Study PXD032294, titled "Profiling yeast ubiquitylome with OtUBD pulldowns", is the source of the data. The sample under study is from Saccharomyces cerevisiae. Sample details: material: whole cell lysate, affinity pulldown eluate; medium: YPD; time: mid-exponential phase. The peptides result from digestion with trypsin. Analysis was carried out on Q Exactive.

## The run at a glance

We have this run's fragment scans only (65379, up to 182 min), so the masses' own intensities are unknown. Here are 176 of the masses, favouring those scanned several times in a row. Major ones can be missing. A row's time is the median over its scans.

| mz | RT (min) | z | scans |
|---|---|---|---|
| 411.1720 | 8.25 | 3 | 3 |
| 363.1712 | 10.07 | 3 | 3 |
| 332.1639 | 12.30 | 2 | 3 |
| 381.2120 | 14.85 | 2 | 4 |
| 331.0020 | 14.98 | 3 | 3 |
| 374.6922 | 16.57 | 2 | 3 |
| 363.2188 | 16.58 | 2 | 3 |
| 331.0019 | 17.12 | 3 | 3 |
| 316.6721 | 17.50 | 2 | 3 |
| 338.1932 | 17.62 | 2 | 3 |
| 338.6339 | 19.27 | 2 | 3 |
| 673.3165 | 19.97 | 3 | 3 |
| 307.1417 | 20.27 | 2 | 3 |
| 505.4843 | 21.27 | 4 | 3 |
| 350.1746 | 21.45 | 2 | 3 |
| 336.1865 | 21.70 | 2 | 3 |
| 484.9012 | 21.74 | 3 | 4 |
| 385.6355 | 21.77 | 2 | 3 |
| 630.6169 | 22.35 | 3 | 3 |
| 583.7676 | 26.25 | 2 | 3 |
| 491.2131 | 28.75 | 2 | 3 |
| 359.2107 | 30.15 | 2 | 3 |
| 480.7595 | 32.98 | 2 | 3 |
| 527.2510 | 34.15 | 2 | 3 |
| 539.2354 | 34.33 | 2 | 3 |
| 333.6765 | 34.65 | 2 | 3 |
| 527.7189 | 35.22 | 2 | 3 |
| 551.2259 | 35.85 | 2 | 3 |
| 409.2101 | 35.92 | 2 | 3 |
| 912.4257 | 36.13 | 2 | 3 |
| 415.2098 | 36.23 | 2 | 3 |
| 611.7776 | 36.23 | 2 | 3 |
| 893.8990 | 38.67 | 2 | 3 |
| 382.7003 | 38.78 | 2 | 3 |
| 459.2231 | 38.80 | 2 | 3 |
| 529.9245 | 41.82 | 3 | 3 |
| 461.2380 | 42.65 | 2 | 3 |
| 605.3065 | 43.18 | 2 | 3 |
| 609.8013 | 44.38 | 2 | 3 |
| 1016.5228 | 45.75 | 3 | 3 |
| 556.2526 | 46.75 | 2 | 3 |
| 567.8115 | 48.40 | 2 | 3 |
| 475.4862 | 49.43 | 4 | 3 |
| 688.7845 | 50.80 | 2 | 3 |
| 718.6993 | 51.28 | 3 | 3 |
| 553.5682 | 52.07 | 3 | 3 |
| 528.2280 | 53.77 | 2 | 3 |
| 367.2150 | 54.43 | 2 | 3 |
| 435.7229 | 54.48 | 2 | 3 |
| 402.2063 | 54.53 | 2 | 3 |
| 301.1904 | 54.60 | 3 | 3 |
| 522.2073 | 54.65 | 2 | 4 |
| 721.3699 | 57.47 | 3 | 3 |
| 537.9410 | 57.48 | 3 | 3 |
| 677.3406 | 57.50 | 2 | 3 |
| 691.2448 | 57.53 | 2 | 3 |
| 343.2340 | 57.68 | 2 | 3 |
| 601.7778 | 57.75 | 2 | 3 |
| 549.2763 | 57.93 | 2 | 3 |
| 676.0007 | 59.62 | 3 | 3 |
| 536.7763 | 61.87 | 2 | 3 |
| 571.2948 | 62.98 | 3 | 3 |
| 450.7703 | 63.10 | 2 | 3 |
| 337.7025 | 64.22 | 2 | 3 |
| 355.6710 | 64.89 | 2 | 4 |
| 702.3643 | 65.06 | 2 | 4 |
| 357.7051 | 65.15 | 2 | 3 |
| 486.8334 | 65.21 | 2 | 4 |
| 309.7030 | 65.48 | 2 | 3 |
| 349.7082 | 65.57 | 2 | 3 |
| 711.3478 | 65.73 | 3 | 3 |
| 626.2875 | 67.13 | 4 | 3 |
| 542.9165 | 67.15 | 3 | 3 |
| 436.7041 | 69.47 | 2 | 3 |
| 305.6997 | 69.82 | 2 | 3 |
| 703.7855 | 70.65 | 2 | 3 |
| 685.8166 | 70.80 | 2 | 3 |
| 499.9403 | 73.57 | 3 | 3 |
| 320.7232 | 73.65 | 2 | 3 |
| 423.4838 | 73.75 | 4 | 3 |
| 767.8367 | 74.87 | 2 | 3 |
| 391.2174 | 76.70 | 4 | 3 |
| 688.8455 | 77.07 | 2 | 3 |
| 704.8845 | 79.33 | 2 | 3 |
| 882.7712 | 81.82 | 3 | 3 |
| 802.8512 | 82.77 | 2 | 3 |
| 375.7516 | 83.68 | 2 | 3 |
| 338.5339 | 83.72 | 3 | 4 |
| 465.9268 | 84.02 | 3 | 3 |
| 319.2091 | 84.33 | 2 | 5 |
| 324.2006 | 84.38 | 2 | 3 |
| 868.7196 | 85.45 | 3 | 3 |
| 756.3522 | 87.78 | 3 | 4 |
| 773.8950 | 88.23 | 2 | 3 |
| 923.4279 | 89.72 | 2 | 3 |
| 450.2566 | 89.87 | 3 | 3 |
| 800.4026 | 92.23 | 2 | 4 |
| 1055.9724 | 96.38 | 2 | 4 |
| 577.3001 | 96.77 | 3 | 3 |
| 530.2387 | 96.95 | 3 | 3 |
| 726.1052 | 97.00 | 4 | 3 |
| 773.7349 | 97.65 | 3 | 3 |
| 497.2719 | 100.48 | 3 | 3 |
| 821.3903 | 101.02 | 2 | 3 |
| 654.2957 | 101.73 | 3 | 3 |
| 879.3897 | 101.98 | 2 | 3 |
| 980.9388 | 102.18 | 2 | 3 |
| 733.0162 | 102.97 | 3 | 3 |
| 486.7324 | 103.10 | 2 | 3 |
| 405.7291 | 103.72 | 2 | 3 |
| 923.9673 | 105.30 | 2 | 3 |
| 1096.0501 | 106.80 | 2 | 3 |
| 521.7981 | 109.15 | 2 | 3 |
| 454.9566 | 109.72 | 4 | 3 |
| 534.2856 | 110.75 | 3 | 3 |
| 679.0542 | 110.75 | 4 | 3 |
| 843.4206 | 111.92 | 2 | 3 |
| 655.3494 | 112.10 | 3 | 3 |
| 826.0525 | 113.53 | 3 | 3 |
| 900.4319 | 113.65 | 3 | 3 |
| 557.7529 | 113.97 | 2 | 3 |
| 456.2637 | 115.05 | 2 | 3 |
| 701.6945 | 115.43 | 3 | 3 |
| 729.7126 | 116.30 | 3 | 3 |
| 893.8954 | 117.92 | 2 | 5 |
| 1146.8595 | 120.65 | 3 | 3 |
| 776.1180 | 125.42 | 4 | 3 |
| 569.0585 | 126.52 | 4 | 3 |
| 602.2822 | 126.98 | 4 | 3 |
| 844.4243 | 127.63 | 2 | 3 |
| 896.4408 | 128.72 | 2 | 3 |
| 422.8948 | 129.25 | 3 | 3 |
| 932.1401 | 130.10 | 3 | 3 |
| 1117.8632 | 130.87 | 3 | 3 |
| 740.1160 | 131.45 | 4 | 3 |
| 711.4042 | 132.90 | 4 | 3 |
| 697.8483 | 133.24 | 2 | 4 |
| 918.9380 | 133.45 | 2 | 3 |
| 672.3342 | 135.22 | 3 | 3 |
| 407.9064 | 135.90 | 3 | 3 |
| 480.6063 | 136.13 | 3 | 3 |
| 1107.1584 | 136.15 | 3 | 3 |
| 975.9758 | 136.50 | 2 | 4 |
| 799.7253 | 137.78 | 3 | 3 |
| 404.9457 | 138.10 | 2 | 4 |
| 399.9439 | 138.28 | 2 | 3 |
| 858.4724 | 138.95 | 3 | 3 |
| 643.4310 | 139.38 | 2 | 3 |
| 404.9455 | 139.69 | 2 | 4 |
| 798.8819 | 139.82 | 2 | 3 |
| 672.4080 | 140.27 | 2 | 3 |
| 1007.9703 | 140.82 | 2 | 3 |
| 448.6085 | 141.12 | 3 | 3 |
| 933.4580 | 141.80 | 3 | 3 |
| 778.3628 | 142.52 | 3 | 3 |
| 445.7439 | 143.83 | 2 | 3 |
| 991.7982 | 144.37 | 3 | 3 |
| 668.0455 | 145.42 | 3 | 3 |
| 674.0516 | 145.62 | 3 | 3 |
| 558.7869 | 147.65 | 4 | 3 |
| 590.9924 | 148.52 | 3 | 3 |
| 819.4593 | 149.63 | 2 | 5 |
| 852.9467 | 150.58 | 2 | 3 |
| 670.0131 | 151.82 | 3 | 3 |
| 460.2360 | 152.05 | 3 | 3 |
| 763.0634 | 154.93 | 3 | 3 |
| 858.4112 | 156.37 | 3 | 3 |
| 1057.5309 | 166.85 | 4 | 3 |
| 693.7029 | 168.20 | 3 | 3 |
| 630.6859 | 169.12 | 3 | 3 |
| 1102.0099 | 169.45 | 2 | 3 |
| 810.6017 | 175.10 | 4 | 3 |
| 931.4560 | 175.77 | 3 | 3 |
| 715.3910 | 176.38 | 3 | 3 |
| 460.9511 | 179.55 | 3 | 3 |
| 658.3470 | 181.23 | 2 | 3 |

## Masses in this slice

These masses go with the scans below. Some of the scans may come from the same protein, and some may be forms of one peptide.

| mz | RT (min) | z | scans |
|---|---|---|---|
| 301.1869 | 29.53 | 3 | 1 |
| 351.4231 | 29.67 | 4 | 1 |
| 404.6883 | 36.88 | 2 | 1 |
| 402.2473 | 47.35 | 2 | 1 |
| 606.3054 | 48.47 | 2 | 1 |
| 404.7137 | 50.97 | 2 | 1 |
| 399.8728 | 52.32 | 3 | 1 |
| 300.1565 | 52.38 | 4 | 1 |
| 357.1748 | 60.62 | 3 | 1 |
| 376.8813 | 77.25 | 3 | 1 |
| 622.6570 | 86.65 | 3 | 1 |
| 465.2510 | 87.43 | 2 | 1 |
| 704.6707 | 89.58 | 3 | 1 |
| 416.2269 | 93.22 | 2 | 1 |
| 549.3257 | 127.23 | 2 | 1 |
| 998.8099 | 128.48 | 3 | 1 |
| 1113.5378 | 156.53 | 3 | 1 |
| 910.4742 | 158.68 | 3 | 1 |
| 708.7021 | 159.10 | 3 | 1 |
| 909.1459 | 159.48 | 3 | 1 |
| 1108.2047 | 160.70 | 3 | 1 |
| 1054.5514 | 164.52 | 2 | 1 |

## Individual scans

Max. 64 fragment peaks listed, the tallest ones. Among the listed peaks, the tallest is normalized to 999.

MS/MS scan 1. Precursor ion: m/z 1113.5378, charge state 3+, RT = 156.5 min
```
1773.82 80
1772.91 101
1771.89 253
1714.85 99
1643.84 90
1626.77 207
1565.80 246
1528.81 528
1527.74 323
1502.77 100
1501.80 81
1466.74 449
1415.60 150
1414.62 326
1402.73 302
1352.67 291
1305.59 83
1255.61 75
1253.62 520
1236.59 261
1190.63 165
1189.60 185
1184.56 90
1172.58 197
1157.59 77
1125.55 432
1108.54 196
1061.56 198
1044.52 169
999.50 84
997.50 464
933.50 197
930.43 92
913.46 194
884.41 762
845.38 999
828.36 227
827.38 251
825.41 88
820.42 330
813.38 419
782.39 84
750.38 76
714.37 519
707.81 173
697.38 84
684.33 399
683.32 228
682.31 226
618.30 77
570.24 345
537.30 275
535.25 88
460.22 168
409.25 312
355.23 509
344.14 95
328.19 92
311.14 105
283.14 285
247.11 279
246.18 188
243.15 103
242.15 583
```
Best candidate: FYENKYPEIDDIVM[Oxidation]VNVQQIAEM[Oxidation]GAYVK
ID confidence: almost certain
From: Eukaryotic translation initiation factor 2 subunit alpha (SUI2, P20459)
Annotation:
| m/z | ion |
|---|---|
| 845.38 | b6 |
| 884.41 | y8 |
| 242.15 | internal QI |
| 1253.62 | y11 |
| 997.50 | y9 |
| 1466.74 | y13 |
| 1125.55 | y10 |
| 813.38 | y7 |
| 684.33 | y6 |
| 570.24 | internal PEIDD |
| 820.42 | y8-CH4SO |
| 1414.62 | b11 |
| 409.25 | y3 |
| 1402.73 | y13-CH4SO |
| 1352.67 | y12 |
| 283.14 | a2 |
| 247.11 | internal VM[Oxidation] |
| 537.30 | y5 |
| 1236.59 | y11-NH3 |
| 827.38 | b6-H2O |
| 1565.80 | y14 |
| 683.32 | internal PEIDDI |
| 828.36 | b6-NH3 |
| 682.31 | b5 |
| 1626.77 | b13 |
| 1061.56 | y10-CH4SO |
| 933.50 | y9-CH4SO |
| 1108.54 | y10-NH3 |
| 246.18 | y2 |
| 707.81 | b11++ |
| 460.22 | internal VM[Oxidation]VN |
| 311.14 | b2 |
| 344.14 | internal IDD |
| 328.19 | internal DIV |
| 1184.56 | b9 |
| 535.25 | internal YENK |
| 1501.80 | y14-CH4SO |
| 1773.82 | b14 |
| 618.30 | y11-H2O++ |

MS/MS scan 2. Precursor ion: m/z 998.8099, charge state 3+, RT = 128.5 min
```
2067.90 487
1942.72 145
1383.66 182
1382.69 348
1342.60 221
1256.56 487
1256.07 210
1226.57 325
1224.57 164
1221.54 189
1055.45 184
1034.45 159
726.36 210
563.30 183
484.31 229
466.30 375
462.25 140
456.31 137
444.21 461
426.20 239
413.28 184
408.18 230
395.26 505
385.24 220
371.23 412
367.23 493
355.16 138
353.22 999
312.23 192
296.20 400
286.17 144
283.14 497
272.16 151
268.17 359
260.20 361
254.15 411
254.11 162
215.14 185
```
Best candidate: not identified

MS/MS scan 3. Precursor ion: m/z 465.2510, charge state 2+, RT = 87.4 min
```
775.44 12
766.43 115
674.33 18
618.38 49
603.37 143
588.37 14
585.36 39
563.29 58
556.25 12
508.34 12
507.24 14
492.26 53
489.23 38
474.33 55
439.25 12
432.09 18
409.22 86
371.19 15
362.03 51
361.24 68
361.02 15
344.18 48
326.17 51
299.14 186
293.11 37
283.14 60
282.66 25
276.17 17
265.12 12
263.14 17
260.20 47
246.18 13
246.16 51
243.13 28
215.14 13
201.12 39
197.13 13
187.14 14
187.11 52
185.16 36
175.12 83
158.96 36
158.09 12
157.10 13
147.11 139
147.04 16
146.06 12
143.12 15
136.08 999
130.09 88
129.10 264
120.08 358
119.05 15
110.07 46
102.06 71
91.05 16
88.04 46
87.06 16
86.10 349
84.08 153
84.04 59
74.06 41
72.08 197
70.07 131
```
Best candidate: YYELTIK
ID confidence: almost certain
From: Tyrosine--tRNA ligase, cytoplasmic (TYS1, P36421)
Annotation:
| m/z | ion |
|---|---|
| 136.08 | Y immonium |
| 86.10 | L/I immonium |
| 129.10 | y1-H2O |
| 299.14 | a2 |
| 84.08 | K-NH3 immonium |
| 603.37 | y5 |
| 147.11 | y1 |
| 766.43 | y6 |
| 130.09 | y1-NH3 |
| 102.06 | E immonium |
| 361.24 | y3 |
| 84.04 | E-H2O immonium |
| 474.33 | y4 |
| 326.17 | internal ELT-H2O |
| 344.18 | internal ELT |
| 260.20 | y2 |
| 74.06 | T immonium |
| 585.36 | y5-H2O |
| 293.11 | internal YE |
| 243.13 | internal EL |
| 187.14 | internal LT-CO |
| 507.24 | internal YELT |
| 215.14 | internal LT |
| 197.13 | internal LT-H2O |
| 265.12 | internal YE-CO |

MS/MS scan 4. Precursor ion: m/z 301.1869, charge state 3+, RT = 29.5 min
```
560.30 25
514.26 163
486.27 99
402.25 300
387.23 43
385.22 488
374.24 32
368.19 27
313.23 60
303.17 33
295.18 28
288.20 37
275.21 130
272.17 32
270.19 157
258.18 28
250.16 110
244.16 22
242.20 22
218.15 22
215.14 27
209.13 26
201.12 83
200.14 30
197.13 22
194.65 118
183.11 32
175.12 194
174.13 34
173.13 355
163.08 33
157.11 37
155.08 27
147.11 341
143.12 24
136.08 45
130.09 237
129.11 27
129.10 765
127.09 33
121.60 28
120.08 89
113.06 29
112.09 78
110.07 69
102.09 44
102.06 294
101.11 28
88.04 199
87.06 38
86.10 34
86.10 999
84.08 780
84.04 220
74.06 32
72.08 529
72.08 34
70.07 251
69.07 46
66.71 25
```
Best candidate: RLDELKK
ID confidence: highly likely
From: Mitochondrial outer membrane protein OM45 (OM45, P16547)
Annotation:
| m/z | ion |
|---|---|
| 86.10 | L/I immonium |
| 84.08 | K-NH3 immonium |
| 129.10 | y1-H2O |
| 385.22 | b3 |
| 147.11 | y1 |
| 102.06 | E immonium |
| 130.09 | y1-NH3 |
| 84.04 | E-H2O immonium |
| 88.04 | D immonium |
| 514.26 | b4 |
| 270.19 | b2 |
| 275.21 | y2 |
| 194.65 | y3++ |
| 250.16 | y4-H2O++ |
| 486.27 | a4 |
| 112.09 | R-NH3 immonium |
| 127.09 | b2-NH3++ |
| 74.06 | y1++ |
| 101.11 | K immonium |
| 258.18 | y2-NH3 |
| 295.18 | parent-H2O+++ |
| 368.19 | b3-NH3 |
| 129.11 | a1 |
| 242.20 | a2 |

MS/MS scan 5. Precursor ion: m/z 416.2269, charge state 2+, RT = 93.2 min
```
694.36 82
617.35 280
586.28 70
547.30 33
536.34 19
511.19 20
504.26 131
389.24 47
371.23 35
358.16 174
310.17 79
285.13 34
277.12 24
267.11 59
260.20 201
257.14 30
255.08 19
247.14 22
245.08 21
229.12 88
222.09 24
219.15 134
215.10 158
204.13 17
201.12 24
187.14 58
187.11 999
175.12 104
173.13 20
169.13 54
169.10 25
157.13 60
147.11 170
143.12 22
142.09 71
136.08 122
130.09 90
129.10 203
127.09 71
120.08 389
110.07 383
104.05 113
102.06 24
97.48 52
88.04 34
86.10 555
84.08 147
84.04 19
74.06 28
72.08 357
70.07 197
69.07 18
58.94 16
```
Best candidate: DVLDELK
ID confidence: almost certain
From: Eukaryotic translation initiation factor 2 subunit alpha (SUI2, P20459)
Annotation:
| m/z | ion |
|---|---|
| 187.11 | a2 |
| 86.10 | L/I immonium |
| 72.08 | V immonium |
| 617.35 | y5 |
| 129.10 | y1-H2O |
| 260.20 | y2 |
| 358.16 | internal LDE |
| 147.11 | y1 |
| 215.10 | b2 |
| 84.08 | K-NH3 immonium |
| 504.26 | y4 |
| 130.09 | y1-NH3 |
| 229.12 | internal LD |
| 310.17 | b3-H2O |
| 389.24 | y3 |
| 371.23 | y3-H2O |
| 88.04 | a1 |
| 201.12 | internal LD-CO |
| 102.06 | E immonium |
| 245.08 | internal DE |
| 84.04 | E-H2O immonium |

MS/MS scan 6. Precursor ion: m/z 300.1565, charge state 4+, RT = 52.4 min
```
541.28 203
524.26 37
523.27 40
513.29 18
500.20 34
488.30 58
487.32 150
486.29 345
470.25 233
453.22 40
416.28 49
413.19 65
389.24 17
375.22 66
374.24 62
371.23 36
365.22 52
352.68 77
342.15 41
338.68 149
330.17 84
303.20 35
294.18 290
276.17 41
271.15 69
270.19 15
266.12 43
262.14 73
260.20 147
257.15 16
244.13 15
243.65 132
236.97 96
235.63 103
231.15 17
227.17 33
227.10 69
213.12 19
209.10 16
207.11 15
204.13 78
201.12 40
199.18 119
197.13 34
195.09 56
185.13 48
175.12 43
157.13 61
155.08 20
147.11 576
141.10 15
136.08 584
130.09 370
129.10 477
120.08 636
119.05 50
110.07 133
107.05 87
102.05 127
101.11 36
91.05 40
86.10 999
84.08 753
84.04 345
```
Best candidate: KFGHAYEAFK
ID confidence: almost certain
From: Eukaryotic translation initiation factor 2 subunit alpha (SUI2, P20459)
Annotation:
| m/z | ion |
|---|---|
| 84.08 | K-NH3 immonium |
| 120.08 | F immonium |
| 136.08 | Y immonium |
| 147.11 | y1 |
| 129.10 | y1-H2O |
| 130.09 | y1-NH3 |
| 84.04 | E-H2O immonium |
| 294.18 | y2 |
| 470.25 | b4 |
| 541.28 | b5 |
| 110.07 | H immonium |
| 102.05 | E immonium |
| 235.63 | b4++ |
| 352.68 | b6++ |
| 262.14 | b5-H2O++ |
| 271.15 | b5++ |
| 413.19 | internal FGHA |
| 195.09 | internal GH |
| 365.22 | y3 |
| 266.12 | internal GHA |
| 342.15 | internal FGH |
| 276.17 | b2 |
| 523.27 | b5-H2O |
| 453.22 | b4-NH3 |
| 524.26 | b5-NH3 |
| 101.11 | a1 |
| 513.29 | a5 |
| 209.10 | internal HA |

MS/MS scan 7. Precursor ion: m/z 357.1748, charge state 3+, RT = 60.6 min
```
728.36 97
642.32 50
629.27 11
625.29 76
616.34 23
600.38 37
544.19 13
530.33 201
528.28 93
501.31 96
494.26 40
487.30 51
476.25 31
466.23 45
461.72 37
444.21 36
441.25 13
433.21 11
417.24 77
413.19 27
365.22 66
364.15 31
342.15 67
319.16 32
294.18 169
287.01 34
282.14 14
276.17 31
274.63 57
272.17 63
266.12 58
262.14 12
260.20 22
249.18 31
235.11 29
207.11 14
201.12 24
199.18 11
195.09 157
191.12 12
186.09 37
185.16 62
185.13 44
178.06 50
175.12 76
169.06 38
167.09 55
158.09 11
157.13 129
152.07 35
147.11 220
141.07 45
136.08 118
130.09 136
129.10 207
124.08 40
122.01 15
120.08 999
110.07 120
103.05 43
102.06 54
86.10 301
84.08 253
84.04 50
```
Compared with scan 6, this peptide measures about 128.09 Da lighter. Shared peaks include that scan's y1, y2 and y3. Moved by the same mass: scan 6's b4 to 342.15 (b3 here), b5 to 413.19 (b4 here).
Best candidate: FGHAYEAFK
ID confidence: almost certain
From: Eukaryotic translation initiation factor 2 subunit alpha (SUI2, P20459)
Annotation:
| m/z | ion |
|---|---|
| 120.08 | F immonium |
| 84.08 | K-NH3 immonium |
| 147.11 | y1 |
| 129.10 | y1-H2O |
| 294.18 | y2 |
| 195.09 | internal GH |
| 130.09 | y1-NH3 |
| 110.07 | H immonium |
| 136.08 | Y immonium |
| 728.36 | y6 |
| 342.15 | b3 |
| 365.22 | y3 |
| 266.12 | internal GHA |
| 167.09 | internal GH-CO |
| 102.06 | E immonium |
| 84.04 | E-H2O immonium |
| 494.26 | y4 |
| 461.72 | y8++ |
| 476.25 | y4-H2O |
| 276.17 | y2-H2O |
| 364.15 | internal AYE |
| 235.11 | internal AY |
| 413.19 | b4 |
| 207.11 | internal AY-CO |
| 433.21 | y7++ |

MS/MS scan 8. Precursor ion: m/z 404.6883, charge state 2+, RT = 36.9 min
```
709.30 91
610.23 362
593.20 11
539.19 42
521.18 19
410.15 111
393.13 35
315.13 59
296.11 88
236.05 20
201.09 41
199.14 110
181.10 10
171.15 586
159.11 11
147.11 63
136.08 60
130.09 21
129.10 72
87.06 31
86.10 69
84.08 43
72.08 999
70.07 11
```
Best candidate: VVAENC[Methylthio]K
ID confidence: almost certain
From: Glycerol-3-phosphate dehydrogenase [NAD(+)] 1 (GPD1, Q00055)
Annotation:
| m/z | ion |
|---|---|
| 72.08 | V immonium |
| 171.15 | a2 |
| 610.23 | y5 |
| 410.15 | y3 |
| 199.14 | b2 |
| 709.30 | y6 |
| 296.11 | y2 |
| 129.10 | y1-H2O |
| 147.11 | y1 |
| 315.13 | internal AEN |
| 84.08 | K-NH3 immonium |
| 539.19 | y4 |
| 201.09 | internal AE |
| 393.13 | y3-NH3 |
| 87.06 | N immonium |
| 130.09 | y1-NH3 |
| 521.18 | y4-H2O |
| 593.20 | y5-NH3 |

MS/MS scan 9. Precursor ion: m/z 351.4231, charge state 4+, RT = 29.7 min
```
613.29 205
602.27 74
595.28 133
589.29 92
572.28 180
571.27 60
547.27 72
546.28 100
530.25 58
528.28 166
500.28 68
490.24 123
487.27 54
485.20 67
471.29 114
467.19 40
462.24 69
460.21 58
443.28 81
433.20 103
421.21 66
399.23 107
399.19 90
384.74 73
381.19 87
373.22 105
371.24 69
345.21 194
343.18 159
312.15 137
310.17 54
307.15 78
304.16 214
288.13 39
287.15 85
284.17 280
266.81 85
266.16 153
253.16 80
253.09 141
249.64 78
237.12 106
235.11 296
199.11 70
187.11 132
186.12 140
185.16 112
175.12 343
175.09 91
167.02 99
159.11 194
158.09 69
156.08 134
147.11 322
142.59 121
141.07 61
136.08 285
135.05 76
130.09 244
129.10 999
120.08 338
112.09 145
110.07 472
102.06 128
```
Best candidate: DFRGEGKDVDHK
ID confidence: almost certain
From: Glycerol-3-phosphate dehydrogenase [NAD(+)] 1 (GPD1, Q00055)
Annotation:
| m/z | ion |
|---|---|
| 129.10 | y1-H2O |
| 110.07 | H immonium |
| 120.08 | F immonium |
| 147.11 | y1 |
| 235.11 | a2 |
| 284.17 | y2 |
| 130.09 | y1-NH3 |
| 613.29 | y5 |
| 266.16 | y2-H2O |
| 112.09 | R-NH3 immonium |
| 595.28 | y5-H2O |
| 102.06 | E immonium |
| 490.24 | internal FRGE |
| 142.59 | y2++ |
| 399.19 | y3 |
| 381.19 | y3-H2O |
| 266.81 | y7+++ |
| 307.15 | y5++ |
| 249.64 | y4++ |
| 467.19 | internal DVDH |

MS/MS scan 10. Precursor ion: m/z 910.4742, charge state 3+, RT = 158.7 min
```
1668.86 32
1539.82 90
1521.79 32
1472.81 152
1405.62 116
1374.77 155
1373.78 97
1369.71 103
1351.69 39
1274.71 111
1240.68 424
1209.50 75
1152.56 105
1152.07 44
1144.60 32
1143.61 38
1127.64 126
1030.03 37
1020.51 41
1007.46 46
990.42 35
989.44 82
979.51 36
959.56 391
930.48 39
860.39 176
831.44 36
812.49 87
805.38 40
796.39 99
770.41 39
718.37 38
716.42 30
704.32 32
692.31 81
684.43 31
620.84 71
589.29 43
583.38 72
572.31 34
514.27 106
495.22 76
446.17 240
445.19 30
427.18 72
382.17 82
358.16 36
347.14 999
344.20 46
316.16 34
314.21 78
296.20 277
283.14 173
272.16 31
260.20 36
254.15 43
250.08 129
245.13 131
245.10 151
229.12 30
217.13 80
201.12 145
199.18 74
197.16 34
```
Best candidate: LSIIDETVW[Trp->Kynurenin]EGIEPPSKDVLDELK
ID confidence: highly likely
From: Eukaryotic translation initiation factor 2 subunit alpha (SUI2, P20459)
Annotation:
| m/z | ion |
|---|---|
| 1240.68 | y11 |
| 959.56 | y8 |
| 296.20 | b3-H2O |
| 201.12 | b2 |
| 1152.56 | y20++ M+1 |
| 1369.71 | y12 |
| 1539.82 | y14 |
| 314.21 | b3 |
| 620.84 | y11++ |
| 1152.07 | y20++ |
| 1351.69 | y12-H2O |
| 770.41 | y14++ |
| 1143.61 | y10 |
| 1030.03 | y18++ |
| 979.51 | y17++ |
| 831.44 | y7 |
| 260.20 | y2 |
| 358.16 | internal IDE |
| 572.31 | y10++ |
| 1521.79 | y14-H2O |
| 1668.86 | y15 |
| 716.42 | y6 |

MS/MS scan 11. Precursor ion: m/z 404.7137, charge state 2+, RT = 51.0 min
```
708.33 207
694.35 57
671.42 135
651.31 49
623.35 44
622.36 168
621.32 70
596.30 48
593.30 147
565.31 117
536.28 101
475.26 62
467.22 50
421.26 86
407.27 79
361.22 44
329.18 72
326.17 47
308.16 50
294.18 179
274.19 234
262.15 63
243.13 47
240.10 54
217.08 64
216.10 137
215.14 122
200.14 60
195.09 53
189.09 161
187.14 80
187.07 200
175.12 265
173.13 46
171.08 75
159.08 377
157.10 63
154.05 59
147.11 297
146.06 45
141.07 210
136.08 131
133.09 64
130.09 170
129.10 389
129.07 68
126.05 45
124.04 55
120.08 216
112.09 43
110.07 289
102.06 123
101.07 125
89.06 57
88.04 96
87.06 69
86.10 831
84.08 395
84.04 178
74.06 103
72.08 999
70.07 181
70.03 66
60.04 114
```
Best candidate: GESQIFK
ID confidence: highly likely
From: Cytosolic Fe-S cluster assembly factor NBP35 (NBP35, P52920)
Annotation:
| m/z | ion |
|---|---|
| 86.10 | L/I immonium |
| 84.08 | K-NH3 immonium |
| 129.10 | y1-H2O |
| 159.08 | a2 |
| 147.11 | y1 |
| 120.08 | F immonium |
| 187.07 | b2 |
| 294.18 | y2 |
| 84.04 | E-H2O immonium |
| 130.09 | y1-NH3 |
| 622.36 | y5 |
| 101.07 | Q immonium |
| 102.06 | E immonium |
| 60.04 | S immonium |
| 407.27 | y3 |
| 329.18 | internal SQI |

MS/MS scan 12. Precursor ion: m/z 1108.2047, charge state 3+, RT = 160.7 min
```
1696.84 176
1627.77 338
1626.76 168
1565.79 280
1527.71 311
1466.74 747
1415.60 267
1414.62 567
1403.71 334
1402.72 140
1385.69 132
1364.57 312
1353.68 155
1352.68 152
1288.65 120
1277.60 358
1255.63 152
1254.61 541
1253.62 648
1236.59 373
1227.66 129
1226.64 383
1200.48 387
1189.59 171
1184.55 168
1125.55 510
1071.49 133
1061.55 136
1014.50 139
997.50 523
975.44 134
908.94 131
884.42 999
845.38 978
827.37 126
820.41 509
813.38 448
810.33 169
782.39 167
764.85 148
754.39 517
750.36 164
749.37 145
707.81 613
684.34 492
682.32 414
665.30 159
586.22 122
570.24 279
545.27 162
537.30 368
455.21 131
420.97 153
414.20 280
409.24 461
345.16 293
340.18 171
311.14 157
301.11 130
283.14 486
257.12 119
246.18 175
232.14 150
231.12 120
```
Compared with scan 1, this peptide measures about 16.00 Da lighter. The peaks in common include that scan's y7, y8, y9, y10, y11, y12, y13 and y14.
Best candidate: FYENKYPEIDDIVMVNVQQIAEM[Oxidation]GAYVK
ID confidence: almost certain
From: Eukaryotic translation initiation factor 2 subunit alpha (SUI2, P20459)
Annotation:
| m/z | ion |
|---|---|
| 884.42 | y8 |
| 845.38 | b6 |
| 1466.74 | y13 |
| 1253.62 | y11 |
| 707.81 | b11++ |
| 1414.62 | b11 |
| 997.50 | y9 |
| 1125.55 | y10 |
| 820.41 | y8-CH4SO |
| 684.34 | y6 |
| 283.14 | a2 |
| 409.24 | y3 |
| 813.38 | y7 |
| 682.32 | b5 |
| 1236.59 | y11-NH3 |
| 537.30 | y5 |
| 1527.71 | b12 |
| 345.16 | internal MVN |
| 1565.79 | y14 |
| 414.20 | b6-H2O++ |
| 570.24 | internal PEIDD |
| 1696.84 | y15 |
| 246.18 | y2 |
| 340.18 | internal PEI |
| 1626.76 | b13 |
| 1184.55 | b9 |
| 665.30 | b5-NH3 |
| 311.14 | b2 |
| 1353.68 | y12 M+1 |
| 1255.63 | b21++ |
| 1352.68 | y12 |
| 1402.72 | y13-CH4SO |
| 1071.49 | b8 |
| 455.21 | internal PEID |
| 827.37 | b6-H2O |
| 231.12 | internal VM |
| 257.12 | internal QQ |

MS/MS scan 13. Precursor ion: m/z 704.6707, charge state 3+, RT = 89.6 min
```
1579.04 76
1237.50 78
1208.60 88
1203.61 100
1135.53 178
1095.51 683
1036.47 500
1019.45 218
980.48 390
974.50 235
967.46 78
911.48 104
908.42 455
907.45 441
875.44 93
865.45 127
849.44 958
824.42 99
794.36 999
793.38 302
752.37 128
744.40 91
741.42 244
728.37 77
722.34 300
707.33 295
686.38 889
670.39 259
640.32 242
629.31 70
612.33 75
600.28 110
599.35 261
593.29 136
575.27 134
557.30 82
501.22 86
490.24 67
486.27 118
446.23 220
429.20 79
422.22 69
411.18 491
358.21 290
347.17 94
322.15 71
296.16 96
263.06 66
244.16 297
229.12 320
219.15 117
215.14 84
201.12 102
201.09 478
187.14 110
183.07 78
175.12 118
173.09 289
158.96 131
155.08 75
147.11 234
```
Best candidate: KGSQGVIASTM[Oxidation]QDAFEVGDR
ID confidence: almost certain
From: Probable NADPH:adrenodoxin oxidoreductase, mitochondrial (ARH1, P48360)
Annotation:
| m/z | ion |
|---|---|
| 1036.47 | y9 |
| 908.42 | y8 |
| 793.38 | y7 |
| 722.34 | y6 |
| 670.39 | b7 |
| 741.42 | b8 |
| 446.23 | y4 |
| 1019.45 | y9-NH3 |
| 575.27 | y5 |
| 175.12 | y1 |
| 911.48 | b10-H2O |
| 347.17 | y3 |
| 557.30 | b6 |
Probable second peptide in the scan: EAIDMYSIQNPK/2 at m/z 704.84, with y1 147.11, b2 201.09, y2 244.16, y3 358.21, y4 486.27, y5 599.35, y6 686.38, y7 849.44, y8 980.48, y9 1095.51, y10 1208.60

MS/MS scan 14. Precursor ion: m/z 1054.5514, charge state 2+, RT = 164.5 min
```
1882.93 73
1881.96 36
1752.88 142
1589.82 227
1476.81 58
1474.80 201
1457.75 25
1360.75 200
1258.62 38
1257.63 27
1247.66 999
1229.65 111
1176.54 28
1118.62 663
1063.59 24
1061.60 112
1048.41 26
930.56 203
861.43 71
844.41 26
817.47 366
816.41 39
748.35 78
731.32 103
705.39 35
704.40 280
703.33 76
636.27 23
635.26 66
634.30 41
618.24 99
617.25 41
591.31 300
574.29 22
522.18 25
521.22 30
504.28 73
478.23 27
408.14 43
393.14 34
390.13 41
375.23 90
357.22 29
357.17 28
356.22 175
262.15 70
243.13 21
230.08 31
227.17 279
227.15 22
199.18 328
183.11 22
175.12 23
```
Best candidate: LLEYDNIEGMILLSELSR
ID confidence: almost certain
From: Eukaryotic translation initiation factor 2 subunit alpha (SUI2, P20459)
Annotation:
| m/z | ion |
|---|---|
| 1247.66 | y11 |
| 1118.62 | y10 |
| 817.47 | y7 |
| 199.18 | a2 |
| 591.31 | y5 |
| 704.40 | y6 |
| 227.17 | b2 |
| 1589.82 | y14 |
| 930.56 | y8 |
| 1474.80 | y13 |
| 1360.75 | y12 |
| 356.22 | b3 |
| 1752.88 | y15 |
| 1061.60 | y9 |
| 1229.65 | y11-H2O |
| 731.32 | b6-NH3 |
| 375.23 | y3 |
| 748.35 | b6 |
| 504.28 | y4 |
| 861.43 | b7 |
| 262.15 | y2 |
| 408.14 | internal EYD |
| 634.30 | b5 |
| 390.13 | internal EYD-H2O |
| 393.14 | internal YDN |
| 230.08 | internal DN |
| 521.22 | internal LEYD |
| 357.17 | internal NIE |
| 844.41 | b7-NH3 |
| 1457.75 | y13-NH3 |
| 175.12 | y1 |
| 243.13 | internal LE |

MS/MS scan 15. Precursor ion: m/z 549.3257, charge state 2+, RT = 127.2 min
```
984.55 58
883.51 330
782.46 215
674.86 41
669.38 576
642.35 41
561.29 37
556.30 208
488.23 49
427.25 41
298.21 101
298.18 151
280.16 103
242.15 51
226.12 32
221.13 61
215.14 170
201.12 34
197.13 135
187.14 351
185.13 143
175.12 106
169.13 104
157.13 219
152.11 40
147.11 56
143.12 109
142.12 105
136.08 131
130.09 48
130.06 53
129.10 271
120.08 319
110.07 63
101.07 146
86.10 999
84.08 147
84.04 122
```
Best candidate: unassigned

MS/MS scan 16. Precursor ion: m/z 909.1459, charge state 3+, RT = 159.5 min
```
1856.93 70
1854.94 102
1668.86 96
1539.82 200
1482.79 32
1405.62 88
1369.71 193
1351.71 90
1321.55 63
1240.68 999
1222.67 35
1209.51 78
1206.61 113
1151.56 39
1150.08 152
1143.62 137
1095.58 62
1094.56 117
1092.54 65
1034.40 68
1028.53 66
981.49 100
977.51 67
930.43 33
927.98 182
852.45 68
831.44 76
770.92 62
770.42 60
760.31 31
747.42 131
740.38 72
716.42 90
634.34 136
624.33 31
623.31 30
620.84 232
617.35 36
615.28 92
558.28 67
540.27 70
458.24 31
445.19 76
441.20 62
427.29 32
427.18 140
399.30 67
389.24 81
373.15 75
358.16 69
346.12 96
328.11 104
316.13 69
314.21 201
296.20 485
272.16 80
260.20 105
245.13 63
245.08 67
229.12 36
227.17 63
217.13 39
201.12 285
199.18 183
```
Relative to scan 10, the neutral mass is about 3.98 Da lighter. The peaks in common include scan 10's y7, y10, y11, y11++, y12, y14, y14++ and y15. Moved by the same mass, divided by the ion's charge: that scan's y17++ to 977.51, y20++ to 1150.08.
Best candidate: LSIIDETVWEGIEPPSKDVLDELK
ID confidence: almost certain
From: Eukaryotic translation initiation factor 2 subunit alpha (SUI2, P20459)
Annotation:
| m/z | ion |
|---|---|
| 1240.68 | y11 |
| 296.20 | b3-H2O |
| 201.12 | b2 |
| 620.84 | y11++ |
| 314.21 | b3 |
| 1539.82 | y14 |
| 1369.71 | y12 |
| 199.18 | internal II-CO |
| 927.98 | y16++ |
| 1150.08 | y20++ |
| 1143.62 | y10 |
| 1206.61 | y21++ |
| 260.20 | y2 |
| 328.11 | internal DET-H2O |
| 1854.94 | y16 |
| 1668.86 | y15 |
| 346.12 | internal DET |
| 1351.71 | y12-H2O |
| 716.42 | y6 |
| 389.24 | y3 |
| 445.19 | internal DETV |
| 831.44 | y7 |
| 373.15 | internal WEG |
| 358.16 | internal IDE |
| 316.13 | internal WE |
| 399.30 | a4 |
| 977.51 | y17++ |
| 245.08 | internal DE |
| 1092.54 | y19++ |
| 227.17 | internal II |
| 770.92 | y14++ M+1 |
| 770.42 | y14++ |
| 229.12 | internal ID |
| 617.35 | y5 |
| 1222.67 | y11-H2O |
| 1482.79 | y13 |
| 427.29 | b4 |

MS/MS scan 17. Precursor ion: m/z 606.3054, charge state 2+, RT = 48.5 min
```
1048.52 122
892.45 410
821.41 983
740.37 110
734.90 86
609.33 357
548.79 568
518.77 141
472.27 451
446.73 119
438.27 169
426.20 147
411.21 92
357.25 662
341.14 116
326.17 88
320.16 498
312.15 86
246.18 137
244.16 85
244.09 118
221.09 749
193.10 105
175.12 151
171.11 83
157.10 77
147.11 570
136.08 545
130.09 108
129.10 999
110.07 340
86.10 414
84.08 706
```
Best candidate: YGVAPDHPEVK
ID confidence: almost certain
From: Probable NADPH:adrenodoxin oxidoreductase, mitochondrial (ARH1, P48360)
Annotation:
| m/z | ion |
|---|---|
| 129.10 | y1-H2O |
| 821.41 | y7 |
| 221.09 | b2 |
| 84.08 | K-NH3 immonium |
| 147.11 | y1 |
| 136.08 | Y immonium |
| 320.16 | b3 |
| 472.27 | y4 |
| 892.45 | y8 |
| 609.33 | y5 |
| 110.07 | H immonium |
| 246.18 | y2 |
| 446.73 | y8++ |
| 130.09 | y1-NH3 |
| 193.10 | a2 |
| 411.21 | y7++ |
| 171.11 | internal VA |
| 157.10 | internal GV |

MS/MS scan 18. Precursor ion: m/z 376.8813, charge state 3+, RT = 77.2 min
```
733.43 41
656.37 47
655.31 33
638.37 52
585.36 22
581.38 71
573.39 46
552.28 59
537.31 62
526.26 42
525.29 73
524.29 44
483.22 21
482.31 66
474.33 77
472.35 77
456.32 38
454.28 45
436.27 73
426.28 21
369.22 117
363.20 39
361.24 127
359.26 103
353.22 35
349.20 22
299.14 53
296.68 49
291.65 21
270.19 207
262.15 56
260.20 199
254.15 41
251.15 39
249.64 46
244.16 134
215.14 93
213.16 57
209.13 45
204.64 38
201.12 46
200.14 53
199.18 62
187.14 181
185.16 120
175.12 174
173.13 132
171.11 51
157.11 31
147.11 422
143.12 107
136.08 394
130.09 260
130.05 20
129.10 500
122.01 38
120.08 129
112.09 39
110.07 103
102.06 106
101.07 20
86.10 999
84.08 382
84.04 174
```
Against scan 3, the neutral mass is about 199.13 Da heavier. Recurring here: that scan's y1, y2, y3 and y4.
Best candidate: AKYYELTIK
ID confidence: almost certain
From: Tyrosine--tRNA ligase, cytoplasmic (TYS1, P36421)
Annotation:
| m/z | ion |
|---|---|
| 86.10 | L/I immonium |
| 129.10 | y1-H2O |
| 147.11 | y1 |
| 136.08 | Y immonium |
| 84.08 | K-NH3 immonium |
| 130.09 | y1-NH3 |
| 260.20 | y2 |
| 84.04 | E-H2O immonium |
| 361.24 | y3 |
| 102.06 | E immonium |
| 474.33 | y4 |
| 200.14 | b2 |
| 526.26 | b4 |
| 363.20 | b3 |
| 456.32 | y4-H2O |
| 655.31 | b5 |
| 585.36 | y5-H2O |

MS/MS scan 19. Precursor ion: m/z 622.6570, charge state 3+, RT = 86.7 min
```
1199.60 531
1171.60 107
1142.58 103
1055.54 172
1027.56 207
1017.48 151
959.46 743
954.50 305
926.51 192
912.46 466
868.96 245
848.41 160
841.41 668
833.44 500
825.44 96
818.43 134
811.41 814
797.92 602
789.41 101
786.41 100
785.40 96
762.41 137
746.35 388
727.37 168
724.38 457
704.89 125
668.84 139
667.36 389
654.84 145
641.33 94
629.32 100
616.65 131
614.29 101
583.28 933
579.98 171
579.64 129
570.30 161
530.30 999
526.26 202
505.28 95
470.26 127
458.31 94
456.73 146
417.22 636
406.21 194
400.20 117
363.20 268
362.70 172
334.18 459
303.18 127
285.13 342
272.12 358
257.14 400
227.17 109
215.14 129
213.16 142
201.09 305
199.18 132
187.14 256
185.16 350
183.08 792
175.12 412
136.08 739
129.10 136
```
Best candidate: [Acetyl]-SAAADRLNLTSGHLNAGR
ID confidence: almost certain
From: Glycerol-3-phosphate dehydrogenase [NAD(+)] 1 (GPD1, Q00055)
Annotation:
| m/z | ion |
|---|---|
| 530.30 | y5 |
| 811.41 | y8 |
| 183.08 | b2-H2O |
| 841.41 | b8 |
| 417.22 | y4 |
| 797.92 | y15++ |
| 1199.60 | b12 |
| 833.44 | y16++ |
| 912.46 | y9 |
| 334.18 | y6++ |
| 724.38 | y7 |
| 175.12 | y1 |
| 257.14 | y5-NH3++ |
| 667.36 | y6 |
| 272.12 | b3 |
| 954.50 | b9 |
| 201.09 | b2 |
| 187.14 | internal LT-CO |
| 868.96 | y17++ |
| 406.21 | y8++ |
| 926.51 | a9 |
| 1055.54 | b10 |
| 362.70 | y7++ |
| 579.98 | y17+++ M+1 |
| 727.37 | b7 |
| 570.30 | y11++ |
| 456.73 | y9++ |
| 668.84 | b13++ |
| 762.41 | y14++ |
| 616.65 | parent-H2O+++ |
| 215.14 | internal LT |
| 579.64 | y17+++ |
| 303.18 | y3 |
| 704.89 | y13++ |
| 400.20 | y4-NH3 |
| 1171.60 | a12 |
| 1142.58 | b11 |
| 614.29 | b6 |
| 789.41 | y15-NH3++ |

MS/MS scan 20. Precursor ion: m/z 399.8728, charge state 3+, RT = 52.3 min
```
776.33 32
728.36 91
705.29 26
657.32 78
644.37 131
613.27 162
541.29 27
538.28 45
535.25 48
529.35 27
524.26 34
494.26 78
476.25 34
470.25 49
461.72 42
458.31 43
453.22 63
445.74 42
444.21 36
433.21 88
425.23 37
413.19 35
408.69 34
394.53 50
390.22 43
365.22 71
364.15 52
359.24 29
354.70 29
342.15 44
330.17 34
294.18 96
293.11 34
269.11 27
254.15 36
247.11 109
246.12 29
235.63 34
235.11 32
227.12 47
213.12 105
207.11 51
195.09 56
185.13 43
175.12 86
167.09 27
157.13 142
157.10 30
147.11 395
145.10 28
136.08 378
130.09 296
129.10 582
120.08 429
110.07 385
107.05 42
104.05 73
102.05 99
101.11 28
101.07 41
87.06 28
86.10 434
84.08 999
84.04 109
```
The same neutral mass as scan 6, at another charge and at about the same time. The peaks in common include that scan's b4, b4++, b5, y1, y2 and y3.
Best candidate: KFGHAYEAFK
ID confidence: almost certain
From: Eukaryotic translation initiation factor 2 subunit alpha (SUI2, P20459)
Annotation:
| m/z | ion |
|---|---|
| 84.08 | K-NH3 immonium |
| 129.10 | y1-H2O |
| 120.08 | F immonium |
| 147.11 | y1 |
| 110.07 | H immonium |
| 136.08 | Y immonium |
| 130.09 | y1-NH3 |
| 84.04 | E-H2O immonium |
| 102.05 | E immonium |
| 294.18 | y2 |
| 728.36 | y6 |
| 433.21 | y7++ |
| 657.32 | y5 |
| 494.26 | y4 |
| 365.22 | y3 |
| 453.22 | b4-NH3 |
| 195.09 | internal GH |
| 364.15 | internal AYE |
| 207.11 | internal AY-CO |
| 470.25 | b4 |
| 535.25 | y9++ |
| 227.12 | b4-NH3++ |
| 342.15 | internal FGH |
| 461.72 | y8++ |
| 444.21 | b8-NH3++ |
| 413.19 | internal FGHA |
| 235.63 | b4++ |
| 524.26 | b5-NH3 |
| 476.25 | y4-H2O |
| 408.69 | b7-NH3++ |
| 293.11 | internal YE |
| 235.11 | internal AY |
| 101.11 | a1 |
| 167.09 | internal GH-CO |
| 541.29 | b5 |

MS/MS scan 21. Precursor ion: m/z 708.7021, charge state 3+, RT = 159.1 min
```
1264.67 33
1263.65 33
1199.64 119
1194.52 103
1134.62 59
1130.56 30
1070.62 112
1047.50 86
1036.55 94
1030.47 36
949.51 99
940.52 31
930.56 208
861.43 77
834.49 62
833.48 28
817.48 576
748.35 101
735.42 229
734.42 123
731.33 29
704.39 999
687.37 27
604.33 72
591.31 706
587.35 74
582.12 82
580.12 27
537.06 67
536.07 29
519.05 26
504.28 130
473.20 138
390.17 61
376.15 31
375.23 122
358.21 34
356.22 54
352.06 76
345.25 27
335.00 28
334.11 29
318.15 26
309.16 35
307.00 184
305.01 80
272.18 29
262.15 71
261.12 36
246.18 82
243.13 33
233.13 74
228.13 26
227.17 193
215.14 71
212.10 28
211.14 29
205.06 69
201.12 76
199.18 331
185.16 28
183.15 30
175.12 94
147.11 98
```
Compared with scan 14, the neutral mass is about 16.00 Da heavier. Recurring here: scan 14's y1, y2, y3, y4, y5, y6, y7 and y8. Shifted by that mass: that scan's y10 to 1134.62, y11 to 1263.65.
Best candidate: LLEYDNIEGM[Oxidation]ILLSELSR
ID confidence: almost certain
From: Eukaryotic translation initiation factor 2 subunit alpha (SUI2, P20459)
Annotation:
| m/z | ion |
|---|---|
| 704.39 | y6 |
| 591.31 | y5 |
| 817.48 | y7 |
| 199.18 | a2 |
| 930.56 | y8 |
| 227.17 | b2 |
| 504.28 | y4 |
| 375.23 | y3 |
| 1070.62 | y10-CH4SO |
| 1194.52 | b10 |
| 748.35 | b6 |
| 175.12 | y1 |
| 1047.50 | b9 |
| 861.43 | b7 |
| 201.12 | internal LS |
| 215.14 | internal LE-CO |
| 262.15 | y2 |
| 205.06 | internal GM[Oxidation] |
| 1134.62 | y10 |
| 356.22 | b3 |
| 1030.47 | b9-NH3 |
| 358.21 | y3-NH3 |
| 243.13 | internal LE |
| 1263.65 | y11 |
| 334.11 | internal EGM[Oxidation] |
| 687.37 | y6-NH3 |
| 228.13 | internal NI |
| 318.15 | internal GM[Oxidation]I |

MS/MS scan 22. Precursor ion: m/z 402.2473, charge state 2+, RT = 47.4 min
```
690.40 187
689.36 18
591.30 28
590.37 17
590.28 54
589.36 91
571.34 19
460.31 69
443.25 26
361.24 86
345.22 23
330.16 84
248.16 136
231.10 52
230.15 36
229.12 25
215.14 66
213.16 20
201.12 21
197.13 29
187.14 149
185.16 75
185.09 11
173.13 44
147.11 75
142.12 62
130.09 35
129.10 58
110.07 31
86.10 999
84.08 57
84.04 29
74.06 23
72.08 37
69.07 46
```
Best candidate: ITEVITK
ID confidence: almost certain
From: Eukaryotic translation initiation factor 2 subunit alpha (SUI2, P20459) (or a close relative)
Annotation:
| m/z | ion |
|---|---|
| 86.10 | L/I immonium |
| 690.40 | y6 |
| 187.14 | a2 |
| 248.16 | y2 |
| 589.36 | y5 |
| 361.24 | y3 |
| 330.16 | internal TEV |
| 185.16 | internal VI-CO |
| 147.11 | y1 |
| 460.31 | y4 |
| 215.14 | b2 |
| 129.10 | y1-H2O |
| 84.08 | K-NH3 immonium |
| 231.10 | internal TE |
| 72.08 | V immonium |
| 230.15 | y2-H2O |
| 130.09 | y1-NH3 |
| 84.04 | E-H2O immonium |
| 197.13 | b2-H2O |
| 443.25 | b4 |
| 229.12 | internal EV |
| 74.06 | T immonium |
| 201.12 | internal EV-CO |
| 213.16 | internal VI |
| 571.34 | y5-H2O |

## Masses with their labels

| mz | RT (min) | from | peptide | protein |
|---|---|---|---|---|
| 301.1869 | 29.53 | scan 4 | RLDELKK | OM45 |
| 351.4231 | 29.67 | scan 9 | DFRGEGKDVDHK | GPD1 |
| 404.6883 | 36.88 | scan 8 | VVAENC[Methylthio]K | GPD1 |
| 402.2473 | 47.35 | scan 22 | ITEVITK | SUI2 (or a close relative) |
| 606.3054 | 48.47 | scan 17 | YGVAPDHPEVK | ARH1 |
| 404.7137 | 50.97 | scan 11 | GESQIFK | NBP35 |
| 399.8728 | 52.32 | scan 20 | KFGHAYEAFK | SUI2 |
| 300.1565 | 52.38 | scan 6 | KFGHAYEAFK | SUI2 |
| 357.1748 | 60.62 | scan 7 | FGHAYEAFK | SUI2 |
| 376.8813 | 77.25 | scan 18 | AKYYELTIK | TYS1 |
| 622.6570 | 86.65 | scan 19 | [Acetyl]-SAAADRLNLTSGHLNAGR | GPD1 |
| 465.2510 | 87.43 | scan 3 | YYELTIK | TYS1 |
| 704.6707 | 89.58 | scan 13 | KGSQGVIASTM[Oxidation]QDAFEVGDR | ARH1 |
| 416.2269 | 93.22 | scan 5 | DVLDELK | SUI2 |
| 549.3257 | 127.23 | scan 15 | unlabelled | - |
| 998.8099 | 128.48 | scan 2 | unlabelled | - |
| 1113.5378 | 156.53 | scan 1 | FYENKYPEIDDIVM[Oxidation]VNVQQIAEM[Oxidation]GAYVK | SUI2 |
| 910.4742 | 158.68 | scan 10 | LSIIDETVW[Trp->Kynurenin]EGIEPPSKDVLDELK | SUI2 |
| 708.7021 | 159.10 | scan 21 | LLEYDNIEGM[Oxidation]ILLSELSR | SUI2 |
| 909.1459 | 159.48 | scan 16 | LSIIDETVWEGIEPPSKDVLDELK | SUI2 |
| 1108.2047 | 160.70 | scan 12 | FYENKYPEIDDIVMVNVQQIAEM[Oxidation]GAYVK | SUI2 |
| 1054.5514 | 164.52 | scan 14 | LLEYDNIEGMILLSELSR | SUI2 |

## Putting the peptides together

- Scans 1, 5, 6, 7, 10, 12, 14, 16, 20, 21 and 22: 7 peptides of Eukaryotic translation initiation factor 2 subunit alpha (SUI2, P20459). These scans cover residues 8-53, 137-170 and 251-257 of its 304 residues. 1 of the peptides could also come from a close relative.
- Scans 3 and 18: 2 peptides of Tyrosine--tRNA ligase, cytoplasmic (TYS1, P36421). These scans cover residues 98-106 of its 394 residues.
- Scans 8, 9 and 19: 3 peptides of Glycerol-3-phosphate dehydrogenase [NAD(+)] 1 (GPD1, Q00055). These scans cover residues 2-19, 52-58 and 205-216 of its 391 residues.
- Scans 13 and 17: 2 peptides of Probable NADPH:adrenodoxin oxidoreductase, mitochondrial (ARH1, P48360). These scans cover residues 59-69 and 410-429 of its 493 residues.